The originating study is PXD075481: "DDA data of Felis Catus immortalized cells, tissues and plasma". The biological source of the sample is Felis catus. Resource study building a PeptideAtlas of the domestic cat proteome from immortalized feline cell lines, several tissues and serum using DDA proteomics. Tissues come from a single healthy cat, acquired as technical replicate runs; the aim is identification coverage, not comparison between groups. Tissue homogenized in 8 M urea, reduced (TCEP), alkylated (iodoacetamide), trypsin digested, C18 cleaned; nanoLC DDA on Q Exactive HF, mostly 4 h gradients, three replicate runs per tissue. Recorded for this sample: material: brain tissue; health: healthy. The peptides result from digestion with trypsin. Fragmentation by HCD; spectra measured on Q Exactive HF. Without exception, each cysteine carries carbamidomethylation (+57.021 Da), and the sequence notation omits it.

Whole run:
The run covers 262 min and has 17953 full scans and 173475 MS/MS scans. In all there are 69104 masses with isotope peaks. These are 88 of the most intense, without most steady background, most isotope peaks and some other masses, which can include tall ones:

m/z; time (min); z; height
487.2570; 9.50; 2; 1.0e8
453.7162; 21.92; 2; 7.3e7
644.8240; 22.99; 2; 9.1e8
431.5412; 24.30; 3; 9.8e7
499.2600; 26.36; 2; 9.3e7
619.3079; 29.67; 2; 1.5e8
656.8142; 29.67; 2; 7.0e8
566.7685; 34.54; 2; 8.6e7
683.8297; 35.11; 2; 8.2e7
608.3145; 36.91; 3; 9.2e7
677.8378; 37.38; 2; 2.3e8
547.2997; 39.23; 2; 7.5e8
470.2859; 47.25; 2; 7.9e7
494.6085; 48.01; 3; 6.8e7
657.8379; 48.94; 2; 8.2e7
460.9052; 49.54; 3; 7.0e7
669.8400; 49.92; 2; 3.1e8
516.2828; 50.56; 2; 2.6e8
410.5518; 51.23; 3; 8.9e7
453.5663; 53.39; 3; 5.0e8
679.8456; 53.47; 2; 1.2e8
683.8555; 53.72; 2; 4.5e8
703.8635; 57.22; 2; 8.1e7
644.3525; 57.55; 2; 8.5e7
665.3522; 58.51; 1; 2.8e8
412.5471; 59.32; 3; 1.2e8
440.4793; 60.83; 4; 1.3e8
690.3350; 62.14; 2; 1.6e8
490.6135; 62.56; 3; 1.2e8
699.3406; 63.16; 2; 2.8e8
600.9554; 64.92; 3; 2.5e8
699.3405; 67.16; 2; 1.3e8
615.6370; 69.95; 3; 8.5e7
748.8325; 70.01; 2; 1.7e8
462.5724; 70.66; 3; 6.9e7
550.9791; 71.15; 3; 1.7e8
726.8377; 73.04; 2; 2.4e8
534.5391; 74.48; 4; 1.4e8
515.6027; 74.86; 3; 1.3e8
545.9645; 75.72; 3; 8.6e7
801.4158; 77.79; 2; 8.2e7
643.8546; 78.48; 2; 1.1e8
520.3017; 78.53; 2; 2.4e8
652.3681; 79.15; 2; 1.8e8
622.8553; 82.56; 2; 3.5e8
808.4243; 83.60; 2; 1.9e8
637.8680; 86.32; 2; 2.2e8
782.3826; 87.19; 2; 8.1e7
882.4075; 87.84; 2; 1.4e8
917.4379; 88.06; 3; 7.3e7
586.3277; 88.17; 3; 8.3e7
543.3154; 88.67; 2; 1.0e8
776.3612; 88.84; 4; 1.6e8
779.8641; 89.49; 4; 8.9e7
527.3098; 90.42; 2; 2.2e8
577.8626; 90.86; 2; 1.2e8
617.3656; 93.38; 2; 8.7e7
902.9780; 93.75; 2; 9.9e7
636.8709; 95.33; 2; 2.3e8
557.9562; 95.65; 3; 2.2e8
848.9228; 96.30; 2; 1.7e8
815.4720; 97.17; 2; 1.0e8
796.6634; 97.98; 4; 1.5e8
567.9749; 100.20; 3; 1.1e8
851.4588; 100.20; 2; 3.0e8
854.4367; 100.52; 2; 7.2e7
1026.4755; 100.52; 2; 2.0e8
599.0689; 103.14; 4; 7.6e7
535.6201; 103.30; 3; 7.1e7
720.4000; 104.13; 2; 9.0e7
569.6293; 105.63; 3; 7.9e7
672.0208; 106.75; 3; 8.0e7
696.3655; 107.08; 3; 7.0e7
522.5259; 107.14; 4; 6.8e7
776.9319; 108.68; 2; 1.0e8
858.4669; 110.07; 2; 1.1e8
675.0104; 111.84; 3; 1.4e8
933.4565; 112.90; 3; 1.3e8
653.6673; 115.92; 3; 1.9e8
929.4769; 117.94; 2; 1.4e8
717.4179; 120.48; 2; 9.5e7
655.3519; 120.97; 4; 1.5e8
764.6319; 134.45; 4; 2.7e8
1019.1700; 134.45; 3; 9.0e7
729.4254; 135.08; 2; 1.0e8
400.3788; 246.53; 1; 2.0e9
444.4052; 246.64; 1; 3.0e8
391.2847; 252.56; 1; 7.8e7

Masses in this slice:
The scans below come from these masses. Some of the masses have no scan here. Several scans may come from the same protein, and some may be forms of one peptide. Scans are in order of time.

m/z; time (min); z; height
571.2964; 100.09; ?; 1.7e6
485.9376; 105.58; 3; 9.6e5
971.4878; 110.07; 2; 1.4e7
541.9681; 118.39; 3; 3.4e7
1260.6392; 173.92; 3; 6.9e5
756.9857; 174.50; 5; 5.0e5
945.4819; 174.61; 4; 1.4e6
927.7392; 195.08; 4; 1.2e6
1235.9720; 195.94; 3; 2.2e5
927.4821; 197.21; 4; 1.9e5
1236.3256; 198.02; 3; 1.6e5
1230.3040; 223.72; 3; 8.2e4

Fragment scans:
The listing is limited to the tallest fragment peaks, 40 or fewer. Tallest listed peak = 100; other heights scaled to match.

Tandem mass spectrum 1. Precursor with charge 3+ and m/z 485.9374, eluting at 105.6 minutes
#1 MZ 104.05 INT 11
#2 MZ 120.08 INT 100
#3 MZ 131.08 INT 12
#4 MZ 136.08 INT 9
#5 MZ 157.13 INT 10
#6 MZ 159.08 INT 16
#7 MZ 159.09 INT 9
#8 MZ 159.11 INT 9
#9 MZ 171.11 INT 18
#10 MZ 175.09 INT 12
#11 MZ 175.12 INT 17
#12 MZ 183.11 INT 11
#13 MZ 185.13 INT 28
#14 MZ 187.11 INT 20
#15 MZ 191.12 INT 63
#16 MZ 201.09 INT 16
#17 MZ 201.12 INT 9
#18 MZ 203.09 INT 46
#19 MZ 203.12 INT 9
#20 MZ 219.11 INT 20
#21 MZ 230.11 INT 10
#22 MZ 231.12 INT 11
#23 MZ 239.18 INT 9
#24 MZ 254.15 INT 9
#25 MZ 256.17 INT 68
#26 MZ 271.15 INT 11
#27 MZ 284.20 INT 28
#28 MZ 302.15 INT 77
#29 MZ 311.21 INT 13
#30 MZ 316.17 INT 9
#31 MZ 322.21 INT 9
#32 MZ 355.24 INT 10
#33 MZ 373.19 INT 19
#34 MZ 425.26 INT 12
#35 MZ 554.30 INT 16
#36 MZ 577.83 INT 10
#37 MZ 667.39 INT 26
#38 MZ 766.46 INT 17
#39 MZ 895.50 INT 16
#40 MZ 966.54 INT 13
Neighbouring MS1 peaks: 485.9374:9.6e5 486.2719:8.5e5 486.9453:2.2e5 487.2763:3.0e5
Ion assignments:
175.12 → y1+ +R
425.26 → y3+ +HL
554.30 → y4+ +E
667.39 → y5+ +L
766.46 → y6+ +V
895.50 → y7+ +E
966.54 → y8+ +A
219.11 → b2+ +AF
191.12 → a2+
230.11 → internal SAA
120.08 → immonium F
Best hit: AFLSAAEVLEHLR
Estimated confidence: 99%

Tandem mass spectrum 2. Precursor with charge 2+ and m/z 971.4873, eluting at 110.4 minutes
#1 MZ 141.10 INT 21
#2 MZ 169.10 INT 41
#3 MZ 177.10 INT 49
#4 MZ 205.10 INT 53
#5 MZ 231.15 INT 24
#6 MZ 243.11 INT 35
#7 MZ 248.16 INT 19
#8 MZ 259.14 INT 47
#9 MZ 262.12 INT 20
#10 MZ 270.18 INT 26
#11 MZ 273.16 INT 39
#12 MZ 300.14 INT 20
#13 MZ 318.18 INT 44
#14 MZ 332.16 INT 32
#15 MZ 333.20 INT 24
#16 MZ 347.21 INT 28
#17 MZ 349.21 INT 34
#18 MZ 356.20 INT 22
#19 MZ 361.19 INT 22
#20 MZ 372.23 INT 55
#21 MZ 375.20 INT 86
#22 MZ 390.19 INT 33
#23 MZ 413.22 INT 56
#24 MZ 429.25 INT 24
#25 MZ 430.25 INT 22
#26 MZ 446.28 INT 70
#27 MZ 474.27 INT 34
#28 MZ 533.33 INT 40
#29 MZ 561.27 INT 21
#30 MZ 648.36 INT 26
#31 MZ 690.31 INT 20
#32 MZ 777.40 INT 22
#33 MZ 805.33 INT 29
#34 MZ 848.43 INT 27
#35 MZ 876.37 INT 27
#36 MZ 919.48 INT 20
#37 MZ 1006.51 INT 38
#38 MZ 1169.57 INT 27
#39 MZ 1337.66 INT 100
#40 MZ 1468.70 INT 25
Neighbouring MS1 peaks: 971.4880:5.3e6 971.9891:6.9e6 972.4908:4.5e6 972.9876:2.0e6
Ion assignments:
248.16 → y2+ +TK
349.21 → y3+ +T
533.33 → y5+ +AL
648.36 → y6+ +D
777.40 → y7+ +E
848.43 → y8+ +A
919.48 → y9+ +A
1006.51 → y10+ +S
1169.57 → y11+ +Y
1337.66 → y13+ +PA
1468.70 → y14+ +M
205.10 → b2+ +GF
318.18 → b3+ +L
375.20 → b4+ +G
474.27 → b5+ +V
177.10 → a2+
347.21 → a4+
446.28 → a5+
141.10 → internal PA-CO
169.10 → internal PA
270.18 → internal LGV
300.14 → internal MPA
332.16 → internal PAY
561.27 → internal PAYSAA
Best hit: GFLGVMPAYSAAEDALTTK
Estimated confidence: 99%

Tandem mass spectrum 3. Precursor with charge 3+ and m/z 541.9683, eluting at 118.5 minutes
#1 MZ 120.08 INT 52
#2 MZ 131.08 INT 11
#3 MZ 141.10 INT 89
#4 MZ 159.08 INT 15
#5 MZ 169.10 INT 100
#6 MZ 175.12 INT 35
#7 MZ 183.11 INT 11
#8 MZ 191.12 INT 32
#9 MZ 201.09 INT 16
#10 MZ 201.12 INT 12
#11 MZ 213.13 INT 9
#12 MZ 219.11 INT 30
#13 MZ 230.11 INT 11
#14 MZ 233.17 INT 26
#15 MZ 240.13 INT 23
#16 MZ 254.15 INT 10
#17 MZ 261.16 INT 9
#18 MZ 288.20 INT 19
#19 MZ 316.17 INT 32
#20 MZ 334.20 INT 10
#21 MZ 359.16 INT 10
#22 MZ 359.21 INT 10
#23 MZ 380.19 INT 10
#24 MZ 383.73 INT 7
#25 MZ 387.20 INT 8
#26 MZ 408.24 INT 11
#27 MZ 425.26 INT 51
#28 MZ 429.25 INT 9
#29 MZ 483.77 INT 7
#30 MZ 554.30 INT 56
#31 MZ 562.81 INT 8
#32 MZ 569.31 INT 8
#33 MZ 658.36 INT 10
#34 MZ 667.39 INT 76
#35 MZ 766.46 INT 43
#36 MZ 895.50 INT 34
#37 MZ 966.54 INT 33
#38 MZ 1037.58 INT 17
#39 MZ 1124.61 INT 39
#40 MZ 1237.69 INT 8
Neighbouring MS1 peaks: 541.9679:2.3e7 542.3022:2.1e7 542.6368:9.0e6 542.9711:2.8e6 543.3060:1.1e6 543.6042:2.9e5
Relative to scan 1, the neutral mass is about 168.09 Da heavier. Shared peaks include scan 1's y1+, y3+, y4+, y5+, y6+, y7+ and y8+. Shifted by that mass: that scan's b2+ to 387.20 (b4+ here).
Ion assignments:
175.12 → y1+ +R
288.20 → y2+ +L
425.26 → y3+ +H
213.13 → y3++
554.30 → y4+ +E
667.39 → y5+ +L
334.20 → y5++
766.46 → y6+ +V
383.73 → y6++
895.50 → y7+ +E
966.54 → y8+ +A
483.77 → y8++
1037.58 → y9+ +A
1124.61 → y10+ +S
562.81 → y10++
1237.69 → y11+ +L
169.10 → b2+ +AP
240.13 → b3+ +A
387.20 → b4+ +F
658.36 → b7+ +LSA
408.24 → y3-NH3+
569.31 → b6-H2O+
141.10 → a2+
359.21 → a4+
131.08 → internal SA-CO
159.08 → internal SA
183.11 → internal LS-H2O
191.12 → internal AF-CO
201.09 → internal AE
201.12 → internal LS
219.11 → internal AF
230.11 → internal SAA
233.17 → internal FL-CO
261.16 → internal FL
316.17 → internal PAF
359.16 → internal SAAE
380.19 → internal LEH
429.25 → internal PAFL
120.08 → immonium F
Best hit: APAFLSAAEVLEHLR
Estimated confidence: 99%

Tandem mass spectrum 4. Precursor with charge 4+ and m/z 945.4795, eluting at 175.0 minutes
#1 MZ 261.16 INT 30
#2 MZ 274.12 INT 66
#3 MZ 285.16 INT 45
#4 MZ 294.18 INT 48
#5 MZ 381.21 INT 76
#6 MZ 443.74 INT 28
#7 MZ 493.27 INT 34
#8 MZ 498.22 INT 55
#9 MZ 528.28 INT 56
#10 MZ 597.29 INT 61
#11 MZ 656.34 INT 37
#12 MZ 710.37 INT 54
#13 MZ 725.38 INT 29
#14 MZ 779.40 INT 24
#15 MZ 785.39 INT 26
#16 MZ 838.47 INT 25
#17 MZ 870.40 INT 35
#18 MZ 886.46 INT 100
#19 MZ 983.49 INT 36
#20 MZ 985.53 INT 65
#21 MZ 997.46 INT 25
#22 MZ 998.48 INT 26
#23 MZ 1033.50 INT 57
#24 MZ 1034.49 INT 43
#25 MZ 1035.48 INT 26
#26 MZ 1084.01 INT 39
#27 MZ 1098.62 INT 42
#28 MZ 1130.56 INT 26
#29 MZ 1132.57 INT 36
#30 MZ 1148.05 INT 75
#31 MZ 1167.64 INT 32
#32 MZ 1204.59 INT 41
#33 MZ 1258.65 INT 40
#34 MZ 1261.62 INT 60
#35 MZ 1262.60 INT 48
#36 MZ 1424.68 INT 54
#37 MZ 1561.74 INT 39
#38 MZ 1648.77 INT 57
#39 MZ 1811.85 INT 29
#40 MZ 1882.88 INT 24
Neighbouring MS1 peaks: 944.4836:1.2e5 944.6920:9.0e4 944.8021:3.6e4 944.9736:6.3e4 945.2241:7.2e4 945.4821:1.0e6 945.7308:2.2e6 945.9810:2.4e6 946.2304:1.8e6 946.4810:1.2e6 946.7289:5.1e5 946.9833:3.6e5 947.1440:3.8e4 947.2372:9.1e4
Ion assignments:
294.18 → y2+ +FK
381.21 → y3+ +S
528.28 → y4+ +F
656.34 → y5+ +Q
785.39 → y6+ +E
1033.50 → y8+ +FT
1132.57 → y9+ +V
1261.62 → y10+ +E
1424.68 → y11+ +Y
1561.74 → y12+ +H
1648.77 → y13+ +S
1882.88 → y15+ +AY
1084.01 → y18++ +GVQ
1148.05 → y20++ +GA
1204.59 → y21++ +L
261.16 → b2+ +FL
443.74 → b8++
985.53 → b9+ +V
493.27 → b9++
1098.62 → b10+ +L
1258.65 → b11+ +C
997.46 → y16-NH3++
274.12 → internal LC
285.16 → internal GVQ
498.22 → internal PPSSE
597.29 → internal PPSSEV
Best hit: FLKPPSSEVLCILGAGVQAYSHYEVFTEQFSFK
Estimated confidence: 99%

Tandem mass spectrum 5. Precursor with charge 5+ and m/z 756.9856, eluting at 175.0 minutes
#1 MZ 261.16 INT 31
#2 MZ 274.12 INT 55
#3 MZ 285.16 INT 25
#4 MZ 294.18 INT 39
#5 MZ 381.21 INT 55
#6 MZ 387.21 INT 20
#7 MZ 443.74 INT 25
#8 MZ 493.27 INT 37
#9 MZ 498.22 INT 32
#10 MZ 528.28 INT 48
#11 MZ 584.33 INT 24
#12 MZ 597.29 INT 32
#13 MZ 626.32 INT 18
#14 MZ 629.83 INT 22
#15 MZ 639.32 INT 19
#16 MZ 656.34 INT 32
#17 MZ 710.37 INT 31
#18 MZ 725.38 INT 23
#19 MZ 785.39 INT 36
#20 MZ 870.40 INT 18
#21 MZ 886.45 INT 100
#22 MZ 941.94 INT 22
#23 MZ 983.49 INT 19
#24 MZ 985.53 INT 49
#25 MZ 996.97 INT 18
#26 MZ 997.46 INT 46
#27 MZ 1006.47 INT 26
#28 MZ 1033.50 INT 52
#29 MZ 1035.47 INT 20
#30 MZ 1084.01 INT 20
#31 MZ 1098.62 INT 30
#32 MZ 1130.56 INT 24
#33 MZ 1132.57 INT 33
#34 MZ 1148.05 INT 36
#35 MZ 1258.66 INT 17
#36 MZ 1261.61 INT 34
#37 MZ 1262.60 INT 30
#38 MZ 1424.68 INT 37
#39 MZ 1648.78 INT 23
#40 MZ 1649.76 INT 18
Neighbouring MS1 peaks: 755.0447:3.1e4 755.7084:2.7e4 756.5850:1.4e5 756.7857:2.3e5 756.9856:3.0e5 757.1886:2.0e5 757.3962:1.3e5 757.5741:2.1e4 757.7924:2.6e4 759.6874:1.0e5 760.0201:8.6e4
Ion assignments:
294.18 → y2+ +FK
381.21 → y3+ +S
528.28 → y4+ +F
656.34 → y5+ +Q
785.39 → y6+ +E
1033.50 → y8+ +FT
1132.57 → y9+ +V
1261.61 → y10+ +E
1424.68 → y11+ +Y
1648.78 → y13+ +SH
941.94 → y15++ +AY
1084.01 → y18++ +GVQ
1148.05 → y20++ +GA
261.16 → b2+ +FL
443.74 → b8++
985.53 → b9+ +V
493.27 → b9++
1098.62 → b10+ +L
1258.66 → b11+ +C
629.83 → b11++
639.32 → y5-NH3+
996.97 → y16-H2O++
997.46 → y16-NH3++
274.12 → internal LC
285.16 → internal GVQ
387.21 → internal LCI
498.22 → internal PPSSE
597.29 → internal PPSSEV
Best hit: FLKPPSSEVLCILGAGVQAYSHYEVFTEQFSFK selected as M+2
Estimated confidence: 99%

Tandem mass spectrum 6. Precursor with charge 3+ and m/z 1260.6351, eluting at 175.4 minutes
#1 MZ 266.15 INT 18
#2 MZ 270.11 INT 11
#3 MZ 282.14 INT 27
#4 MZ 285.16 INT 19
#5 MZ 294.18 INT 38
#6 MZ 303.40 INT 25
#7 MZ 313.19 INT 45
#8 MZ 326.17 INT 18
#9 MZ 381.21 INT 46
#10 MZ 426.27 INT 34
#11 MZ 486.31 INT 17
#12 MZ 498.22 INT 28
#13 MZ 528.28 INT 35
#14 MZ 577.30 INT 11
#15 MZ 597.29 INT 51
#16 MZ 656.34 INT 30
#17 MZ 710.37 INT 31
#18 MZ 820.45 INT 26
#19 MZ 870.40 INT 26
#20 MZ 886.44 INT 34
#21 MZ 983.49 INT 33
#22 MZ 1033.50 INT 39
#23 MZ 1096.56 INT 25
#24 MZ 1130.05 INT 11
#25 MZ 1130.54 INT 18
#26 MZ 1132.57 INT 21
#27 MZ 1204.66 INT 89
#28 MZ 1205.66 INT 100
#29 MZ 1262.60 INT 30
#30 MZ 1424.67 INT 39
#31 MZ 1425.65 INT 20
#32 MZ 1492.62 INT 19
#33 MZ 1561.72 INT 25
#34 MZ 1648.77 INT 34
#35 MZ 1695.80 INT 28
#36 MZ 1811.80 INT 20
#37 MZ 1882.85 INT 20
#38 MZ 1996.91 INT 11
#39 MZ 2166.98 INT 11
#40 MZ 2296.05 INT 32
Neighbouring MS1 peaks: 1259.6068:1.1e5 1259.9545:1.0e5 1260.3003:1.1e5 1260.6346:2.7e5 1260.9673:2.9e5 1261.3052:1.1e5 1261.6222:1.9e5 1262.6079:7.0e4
Ion assignments:
294.18 → y2+ +FK
381.21 → y3+ +S
528.28 → y4+ +F
656.34 → y5+ +Q
886.44 → y7+ +TE
1033.50 → y8+ +F
1132.57 → y9+ +V
1424.67 → y11+ +YE
1561.72 → y12+ +H
1648.77 → y13+ +S
1811.80 → y14+ +Y
1882.85 → y15+ +A
2166.98 → y18+ +GVQ
1695.80 → y30++
486.31 → b4+
282.14 → internal PPS
285.16 → internal GVQ
498.22 → internal PPSSE
597.29 → internal PPSSEV
Best hit: FLKPPSSEVLCILGAGVQAYSHYEVFTEQFSFK selected as M+1
Estimated confidence: 80%
Next best: FLKPPSSEVLCILGAGVQ(deam)AYSHYEVFTEQFSFK - 5%
Either deamidation, or the instrument picked a heavier isotope.

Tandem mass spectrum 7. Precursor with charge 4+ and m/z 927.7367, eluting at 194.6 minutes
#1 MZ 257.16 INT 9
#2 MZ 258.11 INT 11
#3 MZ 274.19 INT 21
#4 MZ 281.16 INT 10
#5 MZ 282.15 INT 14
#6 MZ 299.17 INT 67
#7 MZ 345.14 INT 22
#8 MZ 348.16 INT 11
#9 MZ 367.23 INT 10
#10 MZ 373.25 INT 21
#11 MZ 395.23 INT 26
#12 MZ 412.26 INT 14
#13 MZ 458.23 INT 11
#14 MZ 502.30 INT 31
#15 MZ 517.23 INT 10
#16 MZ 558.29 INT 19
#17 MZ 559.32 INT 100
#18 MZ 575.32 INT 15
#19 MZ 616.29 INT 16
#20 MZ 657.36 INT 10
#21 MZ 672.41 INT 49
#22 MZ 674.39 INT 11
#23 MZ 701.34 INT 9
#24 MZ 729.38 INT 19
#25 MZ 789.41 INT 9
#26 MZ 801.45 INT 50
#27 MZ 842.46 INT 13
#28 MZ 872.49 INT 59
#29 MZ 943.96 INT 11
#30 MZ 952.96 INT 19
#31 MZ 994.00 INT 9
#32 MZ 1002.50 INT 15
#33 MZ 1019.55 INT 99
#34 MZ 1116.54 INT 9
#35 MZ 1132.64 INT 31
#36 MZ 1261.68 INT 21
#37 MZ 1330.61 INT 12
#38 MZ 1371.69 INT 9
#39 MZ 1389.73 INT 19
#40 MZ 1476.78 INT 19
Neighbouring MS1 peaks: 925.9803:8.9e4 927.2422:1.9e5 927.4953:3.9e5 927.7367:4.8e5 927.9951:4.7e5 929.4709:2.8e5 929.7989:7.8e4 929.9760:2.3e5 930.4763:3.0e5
Ion assignments:
274.19 → y2+ +VR
373.25 → y3+ +V
502.30 → y4+ +E
559.32 → y5+ +G
672.41 → y6+ +L
801.45 → y7+ +E
872.49 → y8+ +A
1019.55 → y9+ +F
1132.64 → y10+ +I
1261.68 → y11+ +E
1389.73 → y13+ +GA
1476.78 → y14+ +S
299.17 → b3+ +QAV
412.26 → b4+ +L
575.32 → b5+ +Y
674.39 → b6+ +V
789.41 → b7+ +D
952.96 → b18++
1002.50 → b19++ +V
257.16 → y2-NH3+
281.16 → b3-H2O+
282.15 → b3-NH3+
395.23 → b4-NH3+
558.29 → b5-NH3+
657.36 → b6-NH3+
1371.69 → b13-NH3+
943.96 → b18-H2O++
994.00 → b19-NH3++
258.11 → internal QE
345.14 → internal SQE
348.16 → internal FAE
Best hit: QAVLYVDSQEAALKESGDVLLSGAEIFAELGEVVR selected as M+2
Estimated confidence: 98%

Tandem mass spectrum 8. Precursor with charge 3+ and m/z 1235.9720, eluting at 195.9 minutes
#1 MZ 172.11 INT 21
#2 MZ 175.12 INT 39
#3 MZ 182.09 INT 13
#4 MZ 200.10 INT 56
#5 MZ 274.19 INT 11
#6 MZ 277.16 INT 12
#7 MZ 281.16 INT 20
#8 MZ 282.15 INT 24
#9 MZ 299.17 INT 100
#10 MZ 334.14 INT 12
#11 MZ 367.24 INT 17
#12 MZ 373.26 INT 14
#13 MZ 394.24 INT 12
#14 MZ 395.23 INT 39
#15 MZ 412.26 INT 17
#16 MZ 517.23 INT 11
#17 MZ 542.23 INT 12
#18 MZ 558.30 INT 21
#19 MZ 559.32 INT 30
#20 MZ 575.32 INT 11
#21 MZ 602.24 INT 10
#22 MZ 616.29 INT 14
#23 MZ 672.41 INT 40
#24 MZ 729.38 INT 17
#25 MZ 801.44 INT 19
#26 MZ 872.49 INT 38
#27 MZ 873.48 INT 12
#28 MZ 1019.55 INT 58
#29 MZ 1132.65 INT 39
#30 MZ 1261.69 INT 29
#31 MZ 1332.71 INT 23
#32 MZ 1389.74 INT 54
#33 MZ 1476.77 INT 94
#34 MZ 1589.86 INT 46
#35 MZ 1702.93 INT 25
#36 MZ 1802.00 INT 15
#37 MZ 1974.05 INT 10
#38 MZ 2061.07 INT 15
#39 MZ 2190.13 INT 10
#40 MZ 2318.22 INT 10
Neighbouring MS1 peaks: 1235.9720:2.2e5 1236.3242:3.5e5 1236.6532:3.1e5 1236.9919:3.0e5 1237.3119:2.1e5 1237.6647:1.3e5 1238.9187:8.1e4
Ion assignments:
175.12 → y1+ +R
274.19 → y2+ +V
373.26 → y3+ +V
559.32 → y5+ +GE
672.41 → y6+ +L
801.44 → y7+ +E
872.49 → y8+ +A
1019.55 → y9+ +F
1132.65 → y10+ +I
1261.69 → y11+ +E
1332.71 → y12+ +A
1389.74 → y13+ +G
1476.77 → y14+ +S
1589.86 → y15+ +L
1702.93 → y16+ +L
1802.00 → y17+ +V
1974.05 → y19+ +GD
2061.07 → y20+ +S
2190.13 → y21+ +E
2318.22 → y22+ +K
200.10 → b2+ +QA
299.17 → b3+ +V
412.26 → b4+ +L
575.32 → b5+ +Y
182.09 → b2-H2O+
281.16 → b3-H2O+
282.15 → b3-NH3+
394.24 → b4-H2O+
395.23 → b4-NH3+
558.30 → b5-NH3+
172.11 → a2+
277.16 → internal LY
Best hit: QAVLYVDSQEAALKESGDVLLSGAEIFAELGEVVR
Estimated confidence: 99%

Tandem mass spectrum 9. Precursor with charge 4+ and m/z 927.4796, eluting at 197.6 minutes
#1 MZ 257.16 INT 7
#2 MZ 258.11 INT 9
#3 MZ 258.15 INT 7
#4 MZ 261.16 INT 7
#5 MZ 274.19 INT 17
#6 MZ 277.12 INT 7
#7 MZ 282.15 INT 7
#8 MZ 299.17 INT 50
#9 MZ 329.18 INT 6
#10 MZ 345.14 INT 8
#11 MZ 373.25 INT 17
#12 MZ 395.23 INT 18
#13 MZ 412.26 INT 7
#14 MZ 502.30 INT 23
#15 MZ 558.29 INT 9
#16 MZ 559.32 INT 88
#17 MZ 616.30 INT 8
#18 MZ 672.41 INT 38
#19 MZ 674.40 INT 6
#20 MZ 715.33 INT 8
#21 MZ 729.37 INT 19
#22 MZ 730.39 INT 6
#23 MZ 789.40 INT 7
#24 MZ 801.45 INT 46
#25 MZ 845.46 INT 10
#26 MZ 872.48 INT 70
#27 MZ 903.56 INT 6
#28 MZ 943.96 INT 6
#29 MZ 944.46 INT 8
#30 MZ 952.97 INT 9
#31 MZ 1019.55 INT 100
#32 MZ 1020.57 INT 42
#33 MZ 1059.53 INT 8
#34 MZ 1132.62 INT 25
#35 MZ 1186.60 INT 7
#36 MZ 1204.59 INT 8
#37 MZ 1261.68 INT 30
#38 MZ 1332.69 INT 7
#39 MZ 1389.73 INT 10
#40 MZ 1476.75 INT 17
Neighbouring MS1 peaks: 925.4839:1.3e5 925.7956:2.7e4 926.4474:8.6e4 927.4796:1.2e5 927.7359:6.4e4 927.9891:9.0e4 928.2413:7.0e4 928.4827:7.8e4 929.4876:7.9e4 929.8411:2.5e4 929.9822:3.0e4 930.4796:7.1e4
Ion assignments:
274.19 → y2+ +VR
373.25 → y3+ +V
502.30 → y4+ +E
559.32 → y5+ +G
672.41 → y6+ +L
801.45 → y7+ +E
872.48 → y8+ +A
1019.55 → y9+ +F
1132.62 → y10+ +I
1261.68 → y11+ +E
1389.73 → y13+ +GA
1476.75 → y14+ +S
299.17 → b3+ +QAV
412.26 → b4+ +L
674.40 → b6+ +YV
789.40 → b7+ +D
1204.59 → b11+
952.97 → b18++
257.16 → y2-NH3+
730.39 → y14-NH3++
282.15 → b3-NH3+
395.23 → b4-NH3+
558.29 → b5-NH3+
943.96 → b18-H2O++
944.46 → b18-NH3++
258.11 → internal QE
258.15 → internal KE
261.16 → internal IF
329.18 → internal LSGA
345.14 → internal SQE
Best hit: QAVLYVDSQEAALKESGDVLLSGAEIFAELGEVVR selected as M+1
Estimated confidence: 90%
Next best: QAVLYVDSQ(deam)EAALKESGDVLLSGAEIFAELGEVVR - 5%
Either deamidation, or the instrument picked a heavier isotope.

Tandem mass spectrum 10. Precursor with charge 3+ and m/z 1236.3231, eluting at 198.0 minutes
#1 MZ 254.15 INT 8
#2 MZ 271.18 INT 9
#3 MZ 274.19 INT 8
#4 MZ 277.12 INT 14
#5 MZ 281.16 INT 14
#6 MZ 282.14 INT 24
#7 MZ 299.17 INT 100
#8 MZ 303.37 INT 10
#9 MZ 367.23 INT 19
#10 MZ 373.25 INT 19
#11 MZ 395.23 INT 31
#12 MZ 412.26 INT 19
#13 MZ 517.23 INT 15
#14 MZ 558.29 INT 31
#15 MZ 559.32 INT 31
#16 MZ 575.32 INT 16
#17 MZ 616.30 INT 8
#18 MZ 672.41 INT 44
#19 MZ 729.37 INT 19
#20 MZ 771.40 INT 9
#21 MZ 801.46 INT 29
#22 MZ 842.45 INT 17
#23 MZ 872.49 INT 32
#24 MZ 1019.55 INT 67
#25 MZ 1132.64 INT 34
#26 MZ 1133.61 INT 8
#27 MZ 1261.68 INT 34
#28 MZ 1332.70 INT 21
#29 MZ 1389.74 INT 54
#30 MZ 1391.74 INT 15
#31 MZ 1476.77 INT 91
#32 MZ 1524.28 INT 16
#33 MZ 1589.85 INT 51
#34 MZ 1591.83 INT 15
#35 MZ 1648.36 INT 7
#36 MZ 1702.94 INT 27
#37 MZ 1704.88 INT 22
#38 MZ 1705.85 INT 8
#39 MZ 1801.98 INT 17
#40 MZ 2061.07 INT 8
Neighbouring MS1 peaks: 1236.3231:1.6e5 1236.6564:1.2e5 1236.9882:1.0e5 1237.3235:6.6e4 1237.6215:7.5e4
Ion assignments:
274.19 → y2+ +VR
373.25 → y3+ +V
559.32 → y5+ +GE
672.41 → y6+ +L
801.46 → y7+ +E
872.49 → y8+ +A
1019.55 → y9+ +F
1132.64 → y10+ +I
1261.68 → y11+ +E
1332.70 → y12+ +A
1389.74 → y13+ +G
1476.77 → y14+ +S
1589.85 → y15+ +L
1702.94 → y16+ +L
2061.07 → y20+
299.17 → b3+ +QAV
412.26 → b4+ +L
575.32 → b5+ +Y
281.16 → b3-H2O+
282.14 → b3-NH3+
395.23 → b4-NH3+
558.29 → b5-NH3+
771.40 → b7-H2O+
271.18 → a3+
Best hit: QAVLYVDSQEAALKESGDVLLSGAEIFAELGEVVR selected as M+1
Estimated confidence: 60%
Next best: QAVLYVDSQ(deam)EAALKESGDVLLSGAEIFAELGEVVR - 25%
Either deamidation, or the instrument picked a heavier isotope.

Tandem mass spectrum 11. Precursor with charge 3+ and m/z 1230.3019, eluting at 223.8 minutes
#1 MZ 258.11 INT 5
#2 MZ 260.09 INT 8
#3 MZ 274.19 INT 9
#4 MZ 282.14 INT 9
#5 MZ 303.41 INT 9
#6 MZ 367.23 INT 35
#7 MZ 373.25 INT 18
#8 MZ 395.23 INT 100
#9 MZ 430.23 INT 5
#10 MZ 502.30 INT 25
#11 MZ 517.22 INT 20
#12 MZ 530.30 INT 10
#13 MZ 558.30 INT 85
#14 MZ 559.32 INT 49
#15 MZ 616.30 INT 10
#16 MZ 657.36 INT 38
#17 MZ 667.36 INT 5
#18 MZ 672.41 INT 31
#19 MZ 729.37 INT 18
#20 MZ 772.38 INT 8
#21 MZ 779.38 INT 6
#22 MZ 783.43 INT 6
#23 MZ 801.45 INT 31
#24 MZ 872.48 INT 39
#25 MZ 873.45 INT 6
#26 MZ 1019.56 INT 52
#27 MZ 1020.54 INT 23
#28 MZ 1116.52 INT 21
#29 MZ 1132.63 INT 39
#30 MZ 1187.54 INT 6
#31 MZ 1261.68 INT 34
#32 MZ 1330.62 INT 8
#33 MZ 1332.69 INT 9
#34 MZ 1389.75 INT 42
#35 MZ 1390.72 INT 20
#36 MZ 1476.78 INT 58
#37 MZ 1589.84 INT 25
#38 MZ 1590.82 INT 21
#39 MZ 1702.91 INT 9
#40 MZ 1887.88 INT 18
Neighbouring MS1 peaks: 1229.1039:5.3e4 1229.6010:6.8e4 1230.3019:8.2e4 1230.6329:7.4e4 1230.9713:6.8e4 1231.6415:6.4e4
Against scan 8, this peptide measures about 17.01 Da lighter. The peaks in common include that scan's y8+, y9+, y10+, y11+, y13+, y14+, y15+ and y16+. Shifted by that mass: that scan's b5+ to 558.30.
Ion assignments:
274.19 → y2+ +VR
373.25 → y3+ +V
502.30 → y4+ +E
559.32 → y5+ +G
672.41 → y6+ +L
801.45 → y7+ +E
872.48 → y8+ +A
1019.56 → y9+ +F
1132.63 → y10+ +I
1261.68 → y11+ +E
1389.75 → y13+ +GA
1476.78 → y14+ +S
1589.84 → y15+ +L
1702.91 → y16+ +L
282.14 → b3+ +(pyro)-QAV
395.23 → b4+ +L
558.30 → b5+ +Y
657.36 → b6+ +V
772.38 → b7+ +D
1116.52 → b10+ +SQE
1187.54 → b11+ +A
1887.88 → b18+
783.43 → y7-H2O+
367.23 → a4+
530.30 → a5+
258.11 → internal QE
260.09 → internal SGD
Best hit: (pyro)-QAVLYVDSQEAALKESGDVLLSGAEIFAELGEVVR
Estimated confidence: 99%

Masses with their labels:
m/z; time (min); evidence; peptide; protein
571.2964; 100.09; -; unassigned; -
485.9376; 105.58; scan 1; AFLSAAEVLEHLR; CRYM
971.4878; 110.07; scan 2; GFLGVMPAYSAAEDALTTK; CRYM
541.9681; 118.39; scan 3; APAFLSAAEVLEHLR; CRYM
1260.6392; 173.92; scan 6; FLKPPSSEVLCILGAGVQAYSHYEVFTEQFSFK selected as M+1 (uncertain); CRYM
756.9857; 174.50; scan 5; FLKPPSSEVLCILGAGVQAYSHYEVFTEQFSFK selected as M+2; CRYM
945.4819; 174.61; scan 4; FLKPPSSEVLCILGAGVQAYSHYEVFTEQFSFK; CRYM
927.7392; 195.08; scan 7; QAVLYVDSQEAALKESGDVLLSGAEIFAELGEVVR selected as M+2; CRYM
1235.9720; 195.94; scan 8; QAVLYVDSQEAALKESGDVLLSGAEIFAELGEVVR; CRYM
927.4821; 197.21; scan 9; QAVLYVDSQEAALKESGDVLLSGAEIFAELGEVVR selected as M+1; CRYM
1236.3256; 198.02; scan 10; QAVLYVDSQEAALKESGDVLLSGAEIFAELGEVVR selected as M+1 (uncertain); CRYM
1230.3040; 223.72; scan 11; (pyro)-QAVLYVDSQEAALKESGDVLLSGAEIFAELGEVVR; CRYM

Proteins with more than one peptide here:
- Scans 1, 2, 3, 4, 5, 6, 7, 8, 9, 10 and 11: 5 peptides of Ketimine reductase mu-crystallin (CRYM, A0ABI7YTM2). These scans cover residues 4-18, 57-75, 130-162 and 243-277 of its 314 residues.